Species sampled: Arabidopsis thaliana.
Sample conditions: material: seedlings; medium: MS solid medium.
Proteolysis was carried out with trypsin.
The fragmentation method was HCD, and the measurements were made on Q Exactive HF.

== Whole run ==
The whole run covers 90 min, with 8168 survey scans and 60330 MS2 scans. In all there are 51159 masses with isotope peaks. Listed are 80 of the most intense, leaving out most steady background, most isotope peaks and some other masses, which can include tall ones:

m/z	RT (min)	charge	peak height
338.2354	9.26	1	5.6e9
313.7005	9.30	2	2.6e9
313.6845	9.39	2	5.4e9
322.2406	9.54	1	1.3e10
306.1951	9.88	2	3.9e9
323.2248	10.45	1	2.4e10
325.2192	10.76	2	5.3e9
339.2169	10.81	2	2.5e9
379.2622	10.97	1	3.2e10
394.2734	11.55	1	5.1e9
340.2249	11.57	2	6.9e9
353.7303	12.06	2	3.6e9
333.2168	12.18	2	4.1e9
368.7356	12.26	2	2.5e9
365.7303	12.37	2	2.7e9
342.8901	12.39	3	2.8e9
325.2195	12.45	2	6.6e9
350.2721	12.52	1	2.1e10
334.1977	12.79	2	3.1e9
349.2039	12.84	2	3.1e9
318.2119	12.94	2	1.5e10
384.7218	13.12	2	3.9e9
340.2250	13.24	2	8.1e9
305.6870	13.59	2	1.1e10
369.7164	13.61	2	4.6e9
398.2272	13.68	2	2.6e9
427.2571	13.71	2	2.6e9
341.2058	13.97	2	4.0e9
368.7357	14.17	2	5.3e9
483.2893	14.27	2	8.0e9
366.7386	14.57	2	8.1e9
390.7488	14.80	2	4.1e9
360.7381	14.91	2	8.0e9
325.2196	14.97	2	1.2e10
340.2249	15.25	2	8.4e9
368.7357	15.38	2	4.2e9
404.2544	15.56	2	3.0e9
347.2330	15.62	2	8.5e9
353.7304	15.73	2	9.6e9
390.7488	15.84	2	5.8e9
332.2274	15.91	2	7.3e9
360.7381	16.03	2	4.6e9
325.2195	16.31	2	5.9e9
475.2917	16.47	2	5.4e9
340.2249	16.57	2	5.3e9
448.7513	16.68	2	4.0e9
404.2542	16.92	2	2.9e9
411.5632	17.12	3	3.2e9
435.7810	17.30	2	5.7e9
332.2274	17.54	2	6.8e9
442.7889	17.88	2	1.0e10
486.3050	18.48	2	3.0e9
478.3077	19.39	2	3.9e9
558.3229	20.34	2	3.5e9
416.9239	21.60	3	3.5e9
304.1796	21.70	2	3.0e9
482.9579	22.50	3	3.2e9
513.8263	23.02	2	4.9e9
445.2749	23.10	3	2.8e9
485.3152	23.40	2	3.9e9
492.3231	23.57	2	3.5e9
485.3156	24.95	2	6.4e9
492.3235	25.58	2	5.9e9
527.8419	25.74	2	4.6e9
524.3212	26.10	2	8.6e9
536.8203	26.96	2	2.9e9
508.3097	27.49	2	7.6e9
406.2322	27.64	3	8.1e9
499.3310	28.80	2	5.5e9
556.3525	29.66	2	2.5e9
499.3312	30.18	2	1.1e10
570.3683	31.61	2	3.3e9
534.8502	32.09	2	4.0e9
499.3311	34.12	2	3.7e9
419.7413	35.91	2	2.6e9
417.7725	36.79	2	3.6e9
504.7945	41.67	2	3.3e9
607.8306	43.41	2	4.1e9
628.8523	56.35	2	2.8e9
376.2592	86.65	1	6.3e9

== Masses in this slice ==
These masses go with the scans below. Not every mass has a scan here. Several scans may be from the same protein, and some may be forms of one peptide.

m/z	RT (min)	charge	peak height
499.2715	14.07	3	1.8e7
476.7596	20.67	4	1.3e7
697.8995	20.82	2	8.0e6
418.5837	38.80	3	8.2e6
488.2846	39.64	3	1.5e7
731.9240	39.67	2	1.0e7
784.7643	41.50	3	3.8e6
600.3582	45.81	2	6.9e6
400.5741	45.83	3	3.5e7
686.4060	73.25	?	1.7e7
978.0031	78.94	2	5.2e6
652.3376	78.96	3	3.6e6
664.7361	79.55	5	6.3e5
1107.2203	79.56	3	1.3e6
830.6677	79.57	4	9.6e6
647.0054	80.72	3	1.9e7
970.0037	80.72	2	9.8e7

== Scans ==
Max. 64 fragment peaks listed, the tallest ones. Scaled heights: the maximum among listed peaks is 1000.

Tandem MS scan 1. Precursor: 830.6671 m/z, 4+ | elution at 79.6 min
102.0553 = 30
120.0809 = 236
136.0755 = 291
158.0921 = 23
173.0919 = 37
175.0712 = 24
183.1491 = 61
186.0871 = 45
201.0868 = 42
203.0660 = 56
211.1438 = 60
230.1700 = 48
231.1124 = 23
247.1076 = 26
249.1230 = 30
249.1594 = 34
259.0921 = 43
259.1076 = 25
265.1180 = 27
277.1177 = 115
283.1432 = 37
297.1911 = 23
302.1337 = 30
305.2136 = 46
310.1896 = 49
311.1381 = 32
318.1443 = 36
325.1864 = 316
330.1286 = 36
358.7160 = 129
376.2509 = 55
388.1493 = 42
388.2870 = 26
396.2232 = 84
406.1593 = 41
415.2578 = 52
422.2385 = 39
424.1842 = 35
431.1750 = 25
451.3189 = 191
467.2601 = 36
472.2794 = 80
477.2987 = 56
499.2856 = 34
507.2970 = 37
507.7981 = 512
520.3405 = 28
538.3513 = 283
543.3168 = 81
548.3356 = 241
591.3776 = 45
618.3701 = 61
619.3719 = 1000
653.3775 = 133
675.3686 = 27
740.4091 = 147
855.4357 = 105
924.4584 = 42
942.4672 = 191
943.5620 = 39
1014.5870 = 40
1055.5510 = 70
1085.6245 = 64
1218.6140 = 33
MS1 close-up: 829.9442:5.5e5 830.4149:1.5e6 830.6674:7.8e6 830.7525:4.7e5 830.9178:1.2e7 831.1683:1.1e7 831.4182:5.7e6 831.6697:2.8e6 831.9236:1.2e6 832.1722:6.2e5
Peak labels: y1 = 451.3189, y2 = 538.3513, y3 = 653.3775, y4 = 740.4091, y5 = 855.4357, y6 = 942.4672, y7 = 1055.5510, y8 = 1218.6140, b1 = 376.2509, b2 = 477.2987, b3 = 548.3356, b4 = 619.3719, b8 = 1014.5870, b9 = 1085.6245, y6-H2O = 924.4584, a3 = 520.3405, a4 = 591.3776, int. NA-CO = 158.0921, int. TA = 173.0919, int. SD-CO = 175.0712, int. PL-CO = 183.1491, int. NA = 186.0871, int. AE = 201.0868, int. SD = 203.0660, int. PL = 211.1438, int. YT-H2O = 247.1076, int. EF-CO = 249.1230, int. EE = 259.0921, int. EF-H2O = 259.1076, int. YT = 265.1180, int. EF = 277.1177, int. FY-CO = 283.1432, int. TAE = 302.1337, int. FY = 311.1381, int. PLN = 325.1864, int. AEE = 330.1286, int. EEF-H2O = 388.1493, int. APLN = 396.2232, int. EEF = 406.1593, int. FEF = 424.1842, int. TAEE = 431.1750, int. PLNAA = 467.2601, immonium E = 102.0553, immonium F = 120.0809, immonium Y = 136.0755, whole tag = 305.2136
Ranked matches: {"(tmtpro)-ATAAPLNAAYTAEEFEFYLSDSDSK(tmtpro)": "99%"}
From: Oxalate--CoA ligase (AAE3, Q9SMT7)

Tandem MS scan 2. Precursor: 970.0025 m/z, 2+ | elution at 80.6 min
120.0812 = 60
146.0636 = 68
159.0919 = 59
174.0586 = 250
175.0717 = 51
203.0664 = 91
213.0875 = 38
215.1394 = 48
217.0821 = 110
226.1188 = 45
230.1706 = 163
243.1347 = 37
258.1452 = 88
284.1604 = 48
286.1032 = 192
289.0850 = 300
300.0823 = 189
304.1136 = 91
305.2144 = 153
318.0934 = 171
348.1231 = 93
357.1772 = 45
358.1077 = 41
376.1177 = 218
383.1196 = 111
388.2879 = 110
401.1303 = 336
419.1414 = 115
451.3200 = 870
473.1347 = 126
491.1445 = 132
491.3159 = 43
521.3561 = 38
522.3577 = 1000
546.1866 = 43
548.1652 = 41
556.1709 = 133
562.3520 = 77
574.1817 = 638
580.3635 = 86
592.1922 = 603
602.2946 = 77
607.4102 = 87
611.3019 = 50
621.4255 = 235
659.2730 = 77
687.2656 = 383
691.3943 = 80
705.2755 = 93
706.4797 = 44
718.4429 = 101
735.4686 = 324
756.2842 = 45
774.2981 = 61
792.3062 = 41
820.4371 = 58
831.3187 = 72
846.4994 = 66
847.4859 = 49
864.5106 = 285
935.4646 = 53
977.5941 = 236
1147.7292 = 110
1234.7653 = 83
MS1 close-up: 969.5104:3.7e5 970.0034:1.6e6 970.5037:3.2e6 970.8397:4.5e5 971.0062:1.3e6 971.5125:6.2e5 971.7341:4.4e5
Peak labels: y1 = 451.3200, y2 = 522.3577, y3 = 621.4255, y4 = 735.4686, y5 = 864.5106, y6 = 977.5941, b1 = 174.0586, b2 = 289.0850, b3 = 376.1177, b4 = 491.1445, b5 = 592.1922, b6 = 705.2755, b7 = 792.3062, y4-NH3 = 718.4429, y5-H2O = 846.4994, y5-NH3 = 847.4859, b3-H2O = 358.1077, b4-H2O = 473.1347, b5-H2O = 574.1817, b6-H2O = 687.2656, b7-H2O = 774.2981, b8-H2O = 831.3187, a1 = 146.0636, a3 = 348.1231, int. DS-CO = 175.0717, int. DS = 203.0664, int. TL = 215.1394, int. DT = 217.0821, int. LE = 243.1347, int. LSG = 258.1452, int. SDT-H2O = 286.1032, int. DSD-H2O = 300.0823, int. SDT = 304.1136, int. DSD = 318.0934, int. LEN = 357.1772, int. DSDT = 419.1414, whole tag = 305.2144
Ranked matches: {"(ac)-MDSDTLSGLLENVAK(tmtpro)": "99%"}
From: Oxalate--CoA ligase (AAE3, Q9SMT7)

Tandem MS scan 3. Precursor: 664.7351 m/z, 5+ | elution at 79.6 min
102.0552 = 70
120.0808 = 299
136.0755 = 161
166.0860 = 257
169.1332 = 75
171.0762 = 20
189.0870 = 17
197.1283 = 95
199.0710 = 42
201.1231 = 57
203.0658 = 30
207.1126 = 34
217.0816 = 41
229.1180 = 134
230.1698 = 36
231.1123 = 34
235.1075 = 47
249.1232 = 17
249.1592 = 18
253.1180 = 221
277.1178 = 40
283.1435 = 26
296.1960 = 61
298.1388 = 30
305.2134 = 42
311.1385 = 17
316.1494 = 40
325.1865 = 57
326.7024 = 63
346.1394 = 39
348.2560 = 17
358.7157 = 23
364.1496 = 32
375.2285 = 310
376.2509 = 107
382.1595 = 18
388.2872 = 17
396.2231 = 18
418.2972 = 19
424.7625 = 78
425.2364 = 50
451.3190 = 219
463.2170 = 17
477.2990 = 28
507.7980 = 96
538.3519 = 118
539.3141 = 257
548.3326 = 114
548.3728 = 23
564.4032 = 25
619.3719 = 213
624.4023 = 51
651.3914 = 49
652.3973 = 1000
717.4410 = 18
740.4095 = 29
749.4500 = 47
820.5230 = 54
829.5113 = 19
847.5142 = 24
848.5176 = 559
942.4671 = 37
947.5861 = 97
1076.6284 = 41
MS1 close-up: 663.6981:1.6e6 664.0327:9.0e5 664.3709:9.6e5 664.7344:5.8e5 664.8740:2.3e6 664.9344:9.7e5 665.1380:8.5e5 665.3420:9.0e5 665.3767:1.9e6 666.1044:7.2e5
Same neutral mass as scan 1, at another charge and at about the same time. The peaks in common include that scan's b1, b2, b3, b4, y1, y2, y4 and y6.
Peak labels: y1 = 451.3190, y2 = 538.3519, y4 = 740.4095, y6 = 942.4671, b1 = 376.2509, b2 = 477.2990, b3 = 548.3326, b4 = 619.3719, b6 = 829.5113, a1 = 348.2560, int. LSD-H2O = 298.1388, int. LSD = 316.1494, int. PLN = 325.1865, int. APLN = 396.2231, immonium E = 102.0552, immonium F = 120.0808, immonium Y = 136.0755, whole tag = 305.2134
Ranked matches: {"(tmtpro)-ATAAPLNAAYTAEEFEFYLSDSDSK(tmtpro)": "90%"}
From: Oxalate--CoA ligase (AAE3, Q9SMT7)

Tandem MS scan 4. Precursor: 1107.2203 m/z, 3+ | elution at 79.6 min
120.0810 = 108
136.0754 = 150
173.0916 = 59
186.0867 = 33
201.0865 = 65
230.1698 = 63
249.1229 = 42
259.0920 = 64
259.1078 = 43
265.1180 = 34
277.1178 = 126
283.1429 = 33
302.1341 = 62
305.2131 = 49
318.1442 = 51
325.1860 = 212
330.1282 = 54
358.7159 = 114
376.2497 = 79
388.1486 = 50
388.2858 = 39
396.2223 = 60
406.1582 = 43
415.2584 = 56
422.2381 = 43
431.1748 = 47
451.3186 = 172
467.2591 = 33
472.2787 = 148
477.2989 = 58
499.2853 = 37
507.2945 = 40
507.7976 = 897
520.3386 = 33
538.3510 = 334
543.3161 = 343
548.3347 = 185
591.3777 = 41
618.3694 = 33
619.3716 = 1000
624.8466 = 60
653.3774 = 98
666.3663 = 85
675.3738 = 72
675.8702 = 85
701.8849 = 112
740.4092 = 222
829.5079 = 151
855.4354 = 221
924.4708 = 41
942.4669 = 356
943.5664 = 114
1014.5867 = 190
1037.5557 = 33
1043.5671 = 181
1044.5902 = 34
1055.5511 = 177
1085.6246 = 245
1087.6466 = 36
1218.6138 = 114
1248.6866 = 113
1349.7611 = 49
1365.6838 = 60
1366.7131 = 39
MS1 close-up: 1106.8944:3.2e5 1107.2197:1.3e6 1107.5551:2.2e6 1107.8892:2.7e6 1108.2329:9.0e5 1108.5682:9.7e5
The same neutral mass as scan 3, in a different charge state and at about the same time. The peaks in common include scan 3's b2, b3, b4, b6, y1, y2, y4 and y6.
Peak labels: y1 = 451.3186, y2 = 538.3510, y3 = 653.3774, y4 = 740.4092, y5 = 855.4354, y6 = 942.4669, y7 = 1055.5511, y8 = 1218.6138, y9 = 1365.6838, b1 = 376.2497, b2 = 477.2989, b3 = 548.3347, b4 = 619.3716, b6 = 829.5079, b8 = 1014.5867, b9 = 1085.6246, b10 = 1248.6866, a3 = 520.3386, a4 = 591.3777, int. TA = 173.0916, int. NA = 186.0867, int. AE = 201.0865, int. EF-CO = 249.1229, int. EE = 259.0920, int. EF-H2O = 259.1078, int. YT = 265.1180, int. EF = 277.1178, int. TAE = 302.1341, int. PLN = 325.1860, int. AEE = 330.1282, int. EEF-H2O = 388.1486, int. APLN = 396.2223, int. EEF = 406.1582, int. TAEE = 431.1748, int. PLNAA = 467.2591, immonium F = 120.0810, immonium Y = 136.0754, whole tag = 305.2131
Ranked matches: {"(tmtpro)-ATAAPLNAAYTAEEFEFYLSDSDSK(tmtpro)": "99%"}
From: Oxalate--CoA ligase (AAE3, Q9SMT7)

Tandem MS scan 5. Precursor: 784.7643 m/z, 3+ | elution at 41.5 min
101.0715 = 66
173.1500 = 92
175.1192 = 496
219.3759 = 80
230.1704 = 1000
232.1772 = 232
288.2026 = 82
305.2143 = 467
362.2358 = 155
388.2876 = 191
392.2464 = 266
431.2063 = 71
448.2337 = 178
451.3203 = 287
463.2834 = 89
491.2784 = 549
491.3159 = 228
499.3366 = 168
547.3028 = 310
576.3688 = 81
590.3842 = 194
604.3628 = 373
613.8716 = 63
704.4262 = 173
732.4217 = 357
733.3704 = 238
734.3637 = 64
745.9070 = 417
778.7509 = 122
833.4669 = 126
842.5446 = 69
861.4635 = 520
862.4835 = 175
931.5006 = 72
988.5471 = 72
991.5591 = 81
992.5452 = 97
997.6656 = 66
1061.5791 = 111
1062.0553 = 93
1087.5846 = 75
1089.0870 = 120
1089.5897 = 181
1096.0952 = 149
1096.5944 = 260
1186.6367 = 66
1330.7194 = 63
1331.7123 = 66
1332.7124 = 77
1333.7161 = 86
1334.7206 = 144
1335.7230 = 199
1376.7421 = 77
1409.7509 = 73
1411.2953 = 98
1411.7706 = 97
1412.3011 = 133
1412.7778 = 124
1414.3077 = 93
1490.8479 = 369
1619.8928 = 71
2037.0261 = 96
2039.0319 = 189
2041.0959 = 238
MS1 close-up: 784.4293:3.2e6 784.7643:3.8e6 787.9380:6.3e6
Peak labels: y1 = 175.1192, y2 = 288.2026, y3 = 448.2337, y4 = 547.3028, y6 = 733.3704, y10 2+ = 745.9070, b1 = 362.2358, b2 = 491.2784, b3 = 604.3628, b4 = 732.4217, b5 = 861.4635, b14 2+ = 1089.0870, y3-NH3 = 431.2063, a2 = 463.2834, a3 = 576.3688, a4 = 704.4262, a5 = 833.4669, parent-NH3 3+ = 778.7509, immonium Q = 101.0715, whole tag = 305.2143, b14 2+ isotope = 1089.5897
Ranked matches: {"(tmtpro)-GEIQEPNNK(tmtpro)GEVC(cam)IR selected as M+1": "99%"}
From: Oxalate--CoA ligase (AAE3, Q9SMT7)

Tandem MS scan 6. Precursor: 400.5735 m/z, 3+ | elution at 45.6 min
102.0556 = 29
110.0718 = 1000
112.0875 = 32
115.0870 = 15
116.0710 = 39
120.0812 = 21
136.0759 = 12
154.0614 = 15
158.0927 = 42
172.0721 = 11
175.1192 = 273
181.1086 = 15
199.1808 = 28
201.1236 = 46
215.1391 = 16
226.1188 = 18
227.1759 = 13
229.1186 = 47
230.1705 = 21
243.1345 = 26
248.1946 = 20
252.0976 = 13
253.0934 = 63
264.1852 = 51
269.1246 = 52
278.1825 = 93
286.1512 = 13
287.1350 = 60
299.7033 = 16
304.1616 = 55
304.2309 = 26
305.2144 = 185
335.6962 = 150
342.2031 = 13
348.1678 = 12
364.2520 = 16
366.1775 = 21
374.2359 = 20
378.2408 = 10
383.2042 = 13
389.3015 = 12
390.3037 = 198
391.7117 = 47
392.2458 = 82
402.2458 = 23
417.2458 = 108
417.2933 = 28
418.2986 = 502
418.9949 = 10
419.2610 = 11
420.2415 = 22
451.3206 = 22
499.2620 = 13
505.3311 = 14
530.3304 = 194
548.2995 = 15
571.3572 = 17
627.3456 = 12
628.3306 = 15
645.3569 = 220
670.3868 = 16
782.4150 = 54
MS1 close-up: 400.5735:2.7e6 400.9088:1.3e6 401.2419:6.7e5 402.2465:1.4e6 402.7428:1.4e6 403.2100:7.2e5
Peak labels: y1 = 175.1192, y2 = 304.1616, y3 = 417.2458, y4 = 530.3304, y5 = 645.3569, y6 = 782.4150, y6 2+ = 391.7117, b1 = 418.2986, b2 2+ = 278.1825, b3 = 670.3868, b3 2+ = 335.6962, y1-NH3 = 158.0927, y2-H2O = 286.1512, y2-NH3 = 287.1350, y5-H2O = 627.3456, y5-NH3 = 628.3306, a1 = 390.3037, int. LI-CO = 199.1808, int. DL-CO = 201.1236, int. IE-CO = 215.1391, int. LI = 227.1759, int. DL = 229.1186, int. IE = 243.1345, int. HD = 253.0934, int. DLI = 342.2031, int. HDL = 366.1775, immonium E = 102.0556, immonium H = 110.0718, immonium R-NH3 = 112.0875, whole tag = 305.2144
Ranked matches: {"(tmtpro)-LHDLIER": "99%"}
From: Oxalate--CoA ligase (AAE3, Q9SMT7)

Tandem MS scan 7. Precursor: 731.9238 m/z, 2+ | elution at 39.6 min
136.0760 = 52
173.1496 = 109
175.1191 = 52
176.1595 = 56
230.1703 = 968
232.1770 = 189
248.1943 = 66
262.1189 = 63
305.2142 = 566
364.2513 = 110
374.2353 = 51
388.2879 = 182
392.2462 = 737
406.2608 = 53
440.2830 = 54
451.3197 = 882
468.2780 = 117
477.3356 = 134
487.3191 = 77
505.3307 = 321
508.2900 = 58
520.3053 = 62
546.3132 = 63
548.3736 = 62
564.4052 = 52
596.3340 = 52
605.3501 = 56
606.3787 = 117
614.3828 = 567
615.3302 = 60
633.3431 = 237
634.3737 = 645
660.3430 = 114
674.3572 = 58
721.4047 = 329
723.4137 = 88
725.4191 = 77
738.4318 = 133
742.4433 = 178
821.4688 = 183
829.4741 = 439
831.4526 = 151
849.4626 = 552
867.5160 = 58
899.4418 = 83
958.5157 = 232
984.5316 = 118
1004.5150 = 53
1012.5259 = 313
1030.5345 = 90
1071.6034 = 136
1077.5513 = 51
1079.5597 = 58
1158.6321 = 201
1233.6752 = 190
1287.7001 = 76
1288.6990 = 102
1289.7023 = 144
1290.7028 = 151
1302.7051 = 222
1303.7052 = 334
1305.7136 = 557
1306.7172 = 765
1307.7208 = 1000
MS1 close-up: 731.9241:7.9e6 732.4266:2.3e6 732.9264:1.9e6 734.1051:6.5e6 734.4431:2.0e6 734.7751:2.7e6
Peak labels: y1 = 451.3197, y2 = 614.3828, y3 = 742.4433, y4 = 829.4741, y5 = 958.5157, y6 = 1071.6034, b1 = 392.2462, b2 = 505.3307, b3 = 634.3737, b4 = 721.4047, b5 = 849.4626, b6 = 1012.5259, y3-NH3 = 725.4191, b2-H2O = 487.3191, b5-H2O = 831.4526, a1 = 364.2513, a2 = 477.3356, a3 = 606.3787, a5 = 821.4688, a6 = 984.5316, parent-NH3 2+ = 723.4137, immonium Y = 136.0760, whole tag = 305.2142
Ranked matches: {"(tmtpro)-SIESQYK(tmtpro)": "65%", "(tmtpro)-SLESQYK(tmtpro)": "35%"}
Mass alone cannot separate the I and L versions.
From: starch synthase (AT9943_LOCUS995, A0A7G2DS34)

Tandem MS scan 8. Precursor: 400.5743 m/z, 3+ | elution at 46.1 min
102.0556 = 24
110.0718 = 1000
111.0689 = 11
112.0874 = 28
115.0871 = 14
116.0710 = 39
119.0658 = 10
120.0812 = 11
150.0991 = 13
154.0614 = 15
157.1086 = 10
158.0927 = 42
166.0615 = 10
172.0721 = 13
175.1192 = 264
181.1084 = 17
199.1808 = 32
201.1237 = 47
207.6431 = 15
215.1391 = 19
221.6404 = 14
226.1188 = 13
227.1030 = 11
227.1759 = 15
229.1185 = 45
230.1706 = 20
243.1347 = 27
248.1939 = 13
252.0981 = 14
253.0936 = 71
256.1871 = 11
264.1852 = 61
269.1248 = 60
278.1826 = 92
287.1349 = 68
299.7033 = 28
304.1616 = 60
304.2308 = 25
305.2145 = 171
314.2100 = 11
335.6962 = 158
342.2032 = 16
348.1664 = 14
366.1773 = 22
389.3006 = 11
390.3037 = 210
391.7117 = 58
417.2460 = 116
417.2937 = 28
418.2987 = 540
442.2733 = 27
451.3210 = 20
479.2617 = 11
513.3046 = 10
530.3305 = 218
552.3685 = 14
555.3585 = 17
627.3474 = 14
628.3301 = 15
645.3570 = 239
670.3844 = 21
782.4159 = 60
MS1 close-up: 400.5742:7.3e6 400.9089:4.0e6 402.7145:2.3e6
The same precursor as scan 6. Recurring here: scan 6's b3 2+, y1, y2, y3, y4, y5, y6 and y6 2+.
Peak labels: y1 = 175.1192, y2 = 304.1616, y3 = 417.2460, y4 = 530.3305, y5 = 645.3570, y6 = 782.4159, y6 2+ = 391.7117, b1 = 418.2987, b2 = 555.3585, b2 2+ = 278.1826, b3 = 670.3844, b3 2+ = 335.6962, b6 2+ = 513.3046, y1-H2O = 157.1086, y1-NH3 = 158.0927, y2-NH3 = 287.1349, y5-H2O = 627.3474, y5-NH3 = 628.3301, a1 = 390.3037, int. LI-CO = 199.1808, int. DL-CO = 201.1237, int. IE-CO = 215.1391, int. LI = 227.1759, int. DL = 229.1185, int. IE = 243.1347, int. HD = 253.0936, int. DLI = 342.2032, int. HDL = 366.1773, int. HDLI = 479.2617, immonium E = 102.0556, immonium H = 110.0718, immonium R-NH3 = 112.0874, whole tag = 305.2145
Ranked matches: {"(tmtpro)-LHDLIER": "99%"}
From: Oxalate--CoA ligase (AAE3, Q9SMT7)

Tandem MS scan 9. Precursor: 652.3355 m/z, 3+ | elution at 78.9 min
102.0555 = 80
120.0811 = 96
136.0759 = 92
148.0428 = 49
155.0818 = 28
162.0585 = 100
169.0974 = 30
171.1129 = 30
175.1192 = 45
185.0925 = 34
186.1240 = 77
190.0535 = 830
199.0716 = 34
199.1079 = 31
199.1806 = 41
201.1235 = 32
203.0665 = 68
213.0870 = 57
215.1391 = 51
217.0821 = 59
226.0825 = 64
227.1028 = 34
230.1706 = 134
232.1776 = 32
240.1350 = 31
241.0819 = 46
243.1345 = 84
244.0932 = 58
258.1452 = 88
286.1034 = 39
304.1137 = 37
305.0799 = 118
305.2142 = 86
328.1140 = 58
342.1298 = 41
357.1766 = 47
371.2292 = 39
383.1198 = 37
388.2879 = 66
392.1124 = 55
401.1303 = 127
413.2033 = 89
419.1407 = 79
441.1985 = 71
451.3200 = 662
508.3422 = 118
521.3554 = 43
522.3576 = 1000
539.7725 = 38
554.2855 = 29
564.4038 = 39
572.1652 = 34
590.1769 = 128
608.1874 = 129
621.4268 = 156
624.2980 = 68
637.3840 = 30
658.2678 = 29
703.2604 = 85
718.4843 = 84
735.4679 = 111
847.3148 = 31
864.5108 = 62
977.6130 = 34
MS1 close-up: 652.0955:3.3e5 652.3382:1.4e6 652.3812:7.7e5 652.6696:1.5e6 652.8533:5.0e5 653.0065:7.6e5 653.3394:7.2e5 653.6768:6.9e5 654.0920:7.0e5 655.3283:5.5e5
Compared with scan 2, this peptide measures about 15.99 Da heavier. Shared peaks include that scan's y1, y2, y3, y4 and y5. Moved by the same mass: scan 2's b1 to 190.0535, b2 to 305.0799, b3 to 392.1124, b5 to 608.1874.
Peak labels: y1 = 451.3200, y2 = 522.3576, y3 = 621.4268, y4 = 735.4679, y5 = 864.5108, b1 = 190.0535, b2 = 305.0799, b3 = 392.1124, b5 = 608.1874, b2-CH4SO = 241.0819, b3-CH4SO = 328.1140, b5-H2O = 590.1769, b6-H2O = 703.2604, b8-H2O = 847.3148, a1 = 162.0585, int. GL = 171.1129, int. DT-H2O = 199.0716, int. LS = 201.1235, int. DS = 203.0665, int. TL = 215.1391, int. DT = 217.0821, int. EN-H2O = 226.0825, int. LSG-H2O = 240.1350, int. LE = 243.1345, int. EN = 244.0932, int. LSG = 258.1452, int. SDT-H2O = 286.1034, int. SDT = 304.1137, int. LEN = 357.1766, int. LSGL = 371.2292, int. DSDT = 419.1407, immonium E = 102.0555, whole tag = 305.2142
Ranked matches: {"(ac)-M(ox)DSDTLSGLLENVAK(tmtpro)": "99%"}
From: Oxalate--CoA ligase (AAE3, Q9SMT7)

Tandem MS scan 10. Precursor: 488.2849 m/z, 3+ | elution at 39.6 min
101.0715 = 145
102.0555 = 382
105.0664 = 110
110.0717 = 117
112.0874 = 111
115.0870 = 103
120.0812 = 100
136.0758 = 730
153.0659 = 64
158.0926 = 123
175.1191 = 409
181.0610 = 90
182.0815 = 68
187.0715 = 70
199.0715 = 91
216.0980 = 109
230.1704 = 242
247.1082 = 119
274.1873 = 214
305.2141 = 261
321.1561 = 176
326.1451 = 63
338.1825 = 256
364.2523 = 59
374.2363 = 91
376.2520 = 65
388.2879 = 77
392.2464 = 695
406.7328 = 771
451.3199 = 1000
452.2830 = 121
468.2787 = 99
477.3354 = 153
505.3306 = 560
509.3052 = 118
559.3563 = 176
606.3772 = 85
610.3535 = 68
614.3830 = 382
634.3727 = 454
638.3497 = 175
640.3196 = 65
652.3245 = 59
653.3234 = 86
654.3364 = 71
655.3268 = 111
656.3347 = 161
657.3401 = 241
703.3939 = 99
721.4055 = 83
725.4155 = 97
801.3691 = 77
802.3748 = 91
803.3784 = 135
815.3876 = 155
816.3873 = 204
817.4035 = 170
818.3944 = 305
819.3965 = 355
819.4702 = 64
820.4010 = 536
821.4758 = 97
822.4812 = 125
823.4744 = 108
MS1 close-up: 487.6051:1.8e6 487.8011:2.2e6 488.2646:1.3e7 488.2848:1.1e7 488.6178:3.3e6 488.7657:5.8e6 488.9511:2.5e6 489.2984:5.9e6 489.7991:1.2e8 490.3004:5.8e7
Peak labels: y1 = 451.3199, y2 = 614.3830, b1 = 392.2464, b2 = 505.3306, b3 = 634.3727, b4 = 721.4055, y3-NH3 = 725.4155, b4-H2O = 703.3939, a1 = 364.2523, a2 = 477.3354, a3 = 606.3772, int. SQ = 216.0980, immonium Q = 101.0715, immonium E = 102.0555, immonium Y = 136.0758, whole tag = 305.2141
Ranked matches: {"(tmtpro)-SIESQYK(tmtpro)": "60%", "(tmtpro)-SLESQYK(tmtpro)": "35%"}
Mass alone cannot separate the I and L versions.
From: starch synthase (AT9943_LOCUS995, A0A7G2DS34)

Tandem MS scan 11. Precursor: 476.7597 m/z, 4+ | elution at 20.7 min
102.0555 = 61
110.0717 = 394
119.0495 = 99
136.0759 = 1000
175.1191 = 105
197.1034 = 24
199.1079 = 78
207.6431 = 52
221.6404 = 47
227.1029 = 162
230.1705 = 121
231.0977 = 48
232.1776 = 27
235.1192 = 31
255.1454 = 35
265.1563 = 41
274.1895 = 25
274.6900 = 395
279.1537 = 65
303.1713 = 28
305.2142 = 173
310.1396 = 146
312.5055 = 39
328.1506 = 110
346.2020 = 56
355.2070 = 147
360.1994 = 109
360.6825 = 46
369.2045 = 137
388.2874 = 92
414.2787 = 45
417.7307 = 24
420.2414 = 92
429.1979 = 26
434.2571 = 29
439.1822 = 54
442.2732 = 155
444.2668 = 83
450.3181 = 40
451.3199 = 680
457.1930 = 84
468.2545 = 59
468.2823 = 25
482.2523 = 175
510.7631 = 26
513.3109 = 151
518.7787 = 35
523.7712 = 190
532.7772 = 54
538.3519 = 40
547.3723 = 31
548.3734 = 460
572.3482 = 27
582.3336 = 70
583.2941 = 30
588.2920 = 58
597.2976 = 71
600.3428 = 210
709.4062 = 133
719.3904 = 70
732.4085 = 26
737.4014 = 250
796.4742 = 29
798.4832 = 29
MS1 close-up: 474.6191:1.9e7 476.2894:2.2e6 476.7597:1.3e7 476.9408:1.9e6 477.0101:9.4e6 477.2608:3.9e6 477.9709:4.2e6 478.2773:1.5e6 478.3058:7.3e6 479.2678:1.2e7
Peak labels: y1 = 451.3199, y2 = 548.3734, y2 2+ = 274.6900, b1 = 442.2732, b1 2+ = 221.6404, b2 = 513.3109, b3 = 600.3428, b4 = 737.4014, b4 2+ = 369.2045, b5 2+ = 417.7307, b6 2+ = 482.2523, b7 2+ = 532.7772, b8 2+ = 597.2976, b3-H2O = 582.3336, b4-H2O = 719.3904, b4-H2O 2+ = 360.1994, b7-H2O 2+ = 523.7712, b8-H2O 2+ = 588.2920, a1 = 414.2787, a3 = 572.3482, a4 = 709.4062, int. PE-CO = 199.1079, int. PE = 227.1029, int. ET = 231.0977, int. HP = 235.1192, int. PET-H2O = 310.1396, int. PET = 328.1506, int. PETE = 457.1930, immonium E = 102.0555, immonium H = 110.0717, immonium Y = 136.0759, whole tag = 305.2142
Ranked matches: {"(tmtpro)-HASHPETEYPK(tmtpro)": "99%"}
From: Oxalate--CoA ligase (AAE3, Q9SMT7)

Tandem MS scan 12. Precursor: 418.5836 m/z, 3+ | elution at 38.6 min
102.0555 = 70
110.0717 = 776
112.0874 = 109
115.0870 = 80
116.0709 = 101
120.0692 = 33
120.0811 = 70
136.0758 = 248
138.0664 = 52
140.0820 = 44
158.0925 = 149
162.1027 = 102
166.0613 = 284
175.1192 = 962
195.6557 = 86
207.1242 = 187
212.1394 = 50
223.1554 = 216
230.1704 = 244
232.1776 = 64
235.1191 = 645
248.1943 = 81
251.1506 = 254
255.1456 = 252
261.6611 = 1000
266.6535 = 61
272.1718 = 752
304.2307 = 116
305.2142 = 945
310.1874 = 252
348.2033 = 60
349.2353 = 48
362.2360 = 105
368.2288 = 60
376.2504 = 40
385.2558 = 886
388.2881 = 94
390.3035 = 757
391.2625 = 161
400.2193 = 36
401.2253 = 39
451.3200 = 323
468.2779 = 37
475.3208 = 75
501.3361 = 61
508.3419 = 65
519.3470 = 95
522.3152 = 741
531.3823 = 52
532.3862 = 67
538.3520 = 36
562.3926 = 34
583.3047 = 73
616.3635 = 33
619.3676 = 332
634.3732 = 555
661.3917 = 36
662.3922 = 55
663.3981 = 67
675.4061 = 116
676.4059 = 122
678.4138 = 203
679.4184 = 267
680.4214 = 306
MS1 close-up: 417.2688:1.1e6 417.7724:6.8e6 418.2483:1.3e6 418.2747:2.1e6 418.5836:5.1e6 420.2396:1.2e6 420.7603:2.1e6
Peak labels: y1 = 175.1192, y2 = 272.1718, y3 = 385.2558, y4 = 522.3152, y4 2+ = 261.6611, y5 = 619.3676, y5 2+ = 310.1874, b2 = 519.3470, b3 = 634.3732, y1-NH3 = 158.0925, y2-NH3 = 255.1456, y3-NH3 = 368.2288, b2-H2O = 501.3361, b3-H2O = 616.3635, a1 = 390.3035, int. PH-CO = 207.1242, int. HL-CO = 223.1554, int. PH = 235.1191, int. HL = 251.1506, int. PHL = 348.2033, immonium H = 110.0717, immonium R-NH3 = 112.0874, whole tag = 305.2142
Ranked matches: {"(tmtpro)-ITDPHLPR selected as M+1": "99%"}
From: Acyl-CoA hydrolase 2 (ACH2, F4HU51)

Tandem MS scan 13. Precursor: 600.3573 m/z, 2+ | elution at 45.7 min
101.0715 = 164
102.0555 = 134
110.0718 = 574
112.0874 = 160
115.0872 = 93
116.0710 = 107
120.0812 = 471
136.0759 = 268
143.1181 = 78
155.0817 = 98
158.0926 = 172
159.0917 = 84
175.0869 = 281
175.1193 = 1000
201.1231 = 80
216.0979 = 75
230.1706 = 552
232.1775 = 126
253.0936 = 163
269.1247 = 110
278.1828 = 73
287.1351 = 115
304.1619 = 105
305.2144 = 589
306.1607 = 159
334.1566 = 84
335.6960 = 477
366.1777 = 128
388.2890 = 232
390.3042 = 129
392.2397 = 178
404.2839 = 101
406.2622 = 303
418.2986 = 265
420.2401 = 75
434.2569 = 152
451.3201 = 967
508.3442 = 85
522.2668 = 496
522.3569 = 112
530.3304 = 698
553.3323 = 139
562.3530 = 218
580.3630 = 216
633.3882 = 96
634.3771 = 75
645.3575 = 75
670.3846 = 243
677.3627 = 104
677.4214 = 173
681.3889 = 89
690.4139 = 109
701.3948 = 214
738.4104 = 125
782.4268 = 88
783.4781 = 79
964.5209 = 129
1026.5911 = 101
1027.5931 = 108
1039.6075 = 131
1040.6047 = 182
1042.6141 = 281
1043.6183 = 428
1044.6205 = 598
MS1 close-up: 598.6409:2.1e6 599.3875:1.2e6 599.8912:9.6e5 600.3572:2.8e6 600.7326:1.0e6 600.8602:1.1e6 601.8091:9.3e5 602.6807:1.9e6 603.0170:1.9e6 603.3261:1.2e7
Same neutral mass as scan 8, at another charge and at about the same time. Shared peaks include scan 8's b1, b3, y1, y2, y4 and y5.
Peak labels: y1 = 175.1193, y2 = 304.1619, y4 = 530.3304, y5 = 645.3575, b1 = 418.2986, b3 = 670.3846, b4 2+ = 392.2397, y1-NH3 = 158.0926, y2-NH3 = 287.1351, a1 = 390.3042, int. HDL = 366.1777, immonium E = 102.0555, immonium H = 110.0718, immonium R-NH3 = 112.0874, whole tag = 305.2144
Ranked matches: {"(tmtpro)-LHDLIER": "99%"}
From: Oxalate--CoA ligase (AAE3, Q9SMT7)

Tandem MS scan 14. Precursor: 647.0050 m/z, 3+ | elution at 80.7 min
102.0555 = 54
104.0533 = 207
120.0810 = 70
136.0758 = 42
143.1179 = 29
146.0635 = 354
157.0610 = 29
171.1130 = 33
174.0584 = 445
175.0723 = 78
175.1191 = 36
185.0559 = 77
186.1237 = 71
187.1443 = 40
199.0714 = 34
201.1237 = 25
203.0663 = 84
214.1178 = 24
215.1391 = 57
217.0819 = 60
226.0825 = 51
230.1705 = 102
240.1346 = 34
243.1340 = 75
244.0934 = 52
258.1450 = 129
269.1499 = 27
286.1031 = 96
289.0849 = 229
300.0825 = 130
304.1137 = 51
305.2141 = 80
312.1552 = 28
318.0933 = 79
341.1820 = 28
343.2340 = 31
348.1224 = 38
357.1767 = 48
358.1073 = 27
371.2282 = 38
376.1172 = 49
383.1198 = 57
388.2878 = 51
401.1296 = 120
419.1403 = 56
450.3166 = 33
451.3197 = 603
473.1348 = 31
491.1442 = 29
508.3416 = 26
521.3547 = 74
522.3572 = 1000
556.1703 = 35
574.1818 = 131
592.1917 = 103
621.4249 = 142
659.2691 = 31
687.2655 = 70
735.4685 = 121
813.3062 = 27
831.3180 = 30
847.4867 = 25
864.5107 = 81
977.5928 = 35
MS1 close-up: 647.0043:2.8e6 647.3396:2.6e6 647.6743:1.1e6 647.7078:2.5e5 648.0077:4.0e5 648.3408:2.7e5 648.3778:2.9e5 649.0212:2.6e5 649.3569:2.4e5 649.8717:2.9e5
Same neutral mass as scan 2, at another charge and at about the same time. Recurring here: that scan's b4, b5, y1, y2, y3, y4, y5 and y6.
Peak labels: y1 = 451.3197, y2 = 522.3572, y3 = 621.4249, y4 = 735.4685, y5 = 864.5107, y6 = 977.5928, b1 = 174.0584, b2 = 289.0849, b3 = 376.1172, b4 = 491.1442, b5 = 592.1917, y5-NH3 = 847.4867, b3-H2O = 358.1073, b4-H2O = 473.1348, b5-H2O = 574.1818, b6-H2O = 687.2655, b8-H2O = 831.3180, a1 = 146.0635, a3 = 348.1224, int. GL-CO = 143.1179, int. GL = 171.1130, int. DS-CO = 175.0723, int. DS-H2O = 185.0559, int. NV-CO = 186.1237, int. TL-CO = 187.1443, int. DT-H2O = 199.0714, int. LS = 201.1237, int. DS = 203.0663, int. NV = 214.1178, int. TL = 215.1391, int. DT = 217.0819, int. EN-H2O = 226.0825, int. LSG-H2O = 240.1346, int. LE = 243.1340, int. EN = 244.0934, int. LSG = 258.1450, int. SDT-H2O = 286.1031, int. DSD-H2O = 300.0825, int. SDT = 304.1137, int. DSD = 318.0933, int. LEN = 357.1767, int. LSGL = 371.2282, int. DSDT = 419.1403, immonium E = 102.0555, immonium M = 104.0533, whole tag = 305.2141
Ranked matches: {"(ac)-MDSDTLSGLLENVAK(tmtpro)": "99%"}
From: Oxalate--CoA ligase (AAE3, Q9SMT7)

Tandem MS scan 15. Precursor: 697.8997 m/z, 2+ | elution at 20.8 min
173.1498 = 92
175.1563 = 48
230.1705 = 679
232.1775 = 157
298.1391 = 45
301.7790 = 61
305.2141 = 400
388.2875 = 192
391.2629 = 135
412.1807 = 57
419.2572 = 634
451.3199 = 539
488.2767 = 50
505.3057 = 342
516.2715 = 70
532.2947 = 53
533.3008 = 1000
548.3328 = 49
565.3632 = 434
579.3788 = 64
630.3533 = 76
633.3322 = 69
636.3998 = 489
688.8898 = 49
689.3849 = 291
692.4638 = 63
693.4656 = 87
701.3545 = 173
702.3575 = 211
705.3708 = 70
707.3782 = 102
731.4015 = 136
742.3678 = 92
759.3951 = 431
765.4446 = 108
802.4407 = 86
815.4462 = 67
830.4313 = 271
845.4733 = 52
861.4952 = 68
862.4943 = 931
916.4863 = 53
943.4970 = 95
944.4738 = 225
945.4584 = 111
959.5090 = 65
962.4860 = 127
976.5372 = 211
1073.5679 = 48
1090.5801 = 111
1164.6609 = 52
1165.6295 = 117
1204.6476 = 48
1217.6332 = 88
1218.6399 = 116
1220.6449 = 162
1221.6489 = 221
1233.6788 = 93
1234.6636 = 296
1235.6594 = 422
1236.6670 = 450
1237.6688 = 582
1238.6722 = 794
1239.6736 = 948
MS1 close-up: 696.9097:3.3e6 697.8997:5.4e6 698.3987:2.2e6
Peak labels: y1 = 451.3199, y2 = 565.3632, y3 = 636.3998, y4 = 765.4446, y5 = 862.4943, y6 = 976.5372, b1 = 419.2572, b2 = 533.3008, b3 = 630.3533, b4 = 759.3951, b5 = 830.4313, b6 = 944.4738, y2-NH3 = 548.3328, y5-NH3 = 845.4733, y6-NH3 = 959.5090, b2-NH3 = 516.2715, b4-NH3 = 742.3678, a1 = 391.2629, a2 = 505.3057, a4 = 731.4015, a5 = 802.4407, a6 = 916.4863, parent-H2O 2+ = 688.8898, parent-NH3 2+ = 689.3849, int. PEA = 298.1391, int. NPEA = 412.1807, whole tag = 305.2141
Ranked matches: {"(tmtpro)-NNPEANK(tmtpro)": "99%"}
From: Oxalate--CoA ligase (AAE3, Q9SMT7)

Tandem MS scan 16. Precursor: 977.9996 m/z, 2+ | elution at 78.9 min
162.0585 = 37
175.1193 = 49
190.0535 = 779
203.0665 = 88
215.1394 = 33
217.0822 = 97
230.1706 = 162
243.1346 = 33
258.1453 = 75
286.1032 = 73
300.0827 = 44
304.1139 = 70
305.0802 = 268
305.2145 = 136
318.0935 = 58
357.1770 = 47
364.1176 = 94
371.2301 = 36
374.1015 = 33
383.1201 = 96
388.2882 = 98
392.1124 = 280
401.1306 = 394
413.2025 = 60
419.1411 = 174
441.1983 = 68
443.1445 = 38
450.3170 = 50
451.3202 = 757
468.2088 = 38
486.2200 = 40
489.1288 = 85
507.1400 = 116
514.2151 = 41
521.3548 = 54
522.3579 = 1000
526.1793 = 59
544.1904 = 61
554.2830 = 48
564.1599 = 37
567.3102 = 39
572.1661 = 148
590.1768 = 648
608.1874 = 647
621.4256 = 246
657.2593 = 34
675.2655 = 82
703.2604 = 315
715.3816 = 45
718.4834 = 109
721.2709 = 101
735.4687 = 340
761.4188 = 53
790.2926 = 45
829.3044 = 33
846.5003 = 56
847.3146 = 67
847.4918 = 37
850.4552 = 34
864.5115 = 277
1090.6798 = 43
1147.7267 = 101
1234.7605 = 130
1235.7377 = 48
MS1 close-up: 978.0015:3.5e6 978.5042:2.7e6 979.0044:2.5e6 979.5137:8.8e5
The same neutral mass as scan 9, in a different charge state and at about the same time. Recurring here: scan 9's b2, b3, b5, y1, y2, y3, y4 and y5.
Peak labels: y1 = 451.3202, y2 = 522.3579, y3 = 621.4256, y4 = 735.4687, y5 = 864.5115, y7 = 1090.6798, b1 = 190.0535, b2 = 305.0802, b3 = 392.1124, b4 = 507.1400, b5 = 608.1874, b6 = 721.2709, y5-H2O = 846.5003, y5-NH3 = 847.4918, b3-H2O = 374.1015, b4-CH4SO = 443.1445, b4-H2O = 489.1288, b5-CH4SO = 544.1904, b5-H2O = 590.1768, b6-H2O = 703.2604, b7-H2O = 790.2926, b8-H2O = 847.3146, a1 = 162.0585, a3 = 364.1176, int. DS = 203.0665, int. TL = 215.1394, int. DT = 217.0822, int. LE = 243.1346, int. LSG = 258.1453, int. SDT-H2O = 286.1032, int. DSD-H2O = 300.0827, int. SDT = 304.1139, int. DSD = 318.0935, int. LEN = 357.1770, int. LSGL = 371.2301, int. DSDT = 419.1411, whole tag = 305.2145
Ranked matches: {"(ac)-M(ox)DSDTLSGLLENVAK(tmtpro)": "99%"}
From: Oxalate--CoA ligase (AAE3, Q9SMT7)

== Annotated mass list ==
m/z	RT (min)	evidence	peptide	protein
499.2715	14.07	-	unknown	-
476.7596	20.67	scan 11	(tmtpro)-HASHPETEYPK(tmtpro)	AAE3
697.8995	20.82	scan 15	(tmtpro)-NNPEANK(tmtpro)	AAE3
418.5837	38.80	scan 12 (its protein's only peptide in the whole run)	(tmtpro)-ITDPHLPR selected as M+1	ACH2 (rests on one peptide)
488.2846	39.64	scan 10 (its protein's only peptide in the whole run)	(tmtpro)-SIESQYK(tmtpro) (I or L uncertain)	starch synthase (A0A7G2DS34) (rests on one peptide)
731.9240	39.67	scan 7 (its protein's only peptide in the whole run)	(tmtpro)-SIESQYK(tmtpro) (I or L uncertain)	starch synthase (A0A7G2DS34) (rests on one peptide)
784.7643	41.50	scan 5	(tmtpro)-GEIQEPNNK(tmtpro)GEVC(cam)IR selected as M+1	AAE3
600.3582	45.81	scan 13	(tmtpro)-LHDLIER	AAE3
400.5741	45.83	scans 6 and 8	(tmtpro)-LHDLIER	AAE3
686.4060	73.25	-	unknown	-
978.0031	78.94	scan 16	(ac)-M(ox)DSDTLSGLLENVAK(tmtpro)	AAE3
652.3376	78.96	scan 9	(ac)-M(ox)DSDTLSGLLENVAK(tmtpro)	AAE3
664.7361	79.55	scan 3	(tmtpro)-ATAAPLNAAYTAEEFEFYLSDSDSK(tmtpro)	AAE3
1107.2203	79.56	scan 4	(tmtpro)-ATAAPLNAAYTAEEFEFYLSDSDSK(tmtpro)	AAE3
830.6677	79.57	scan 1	(tmtpro)-ATAAPLNAAYTAEEFEFYLSDSDSK(tmtpro)	AAE3
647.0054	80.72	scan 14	(ac)-MDSDTLSGLLENVAK(tmtpro)	AAE3
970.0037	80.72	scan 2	(ac)-MDSDTLSGLLENVAK(tmtpro)	AAE3

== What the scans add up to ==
- Scans 1, 2, 3, 4, 5, 6, 8, 9, 11, 13, 14, 15 and 16: 6 peptides of Oxalate--CoA ligase (AAE3, Q9SMT7). These scans cover residues 1-15, 36-42, 81-105, 271-281, 352-366 and 376-382 of its 514 residues.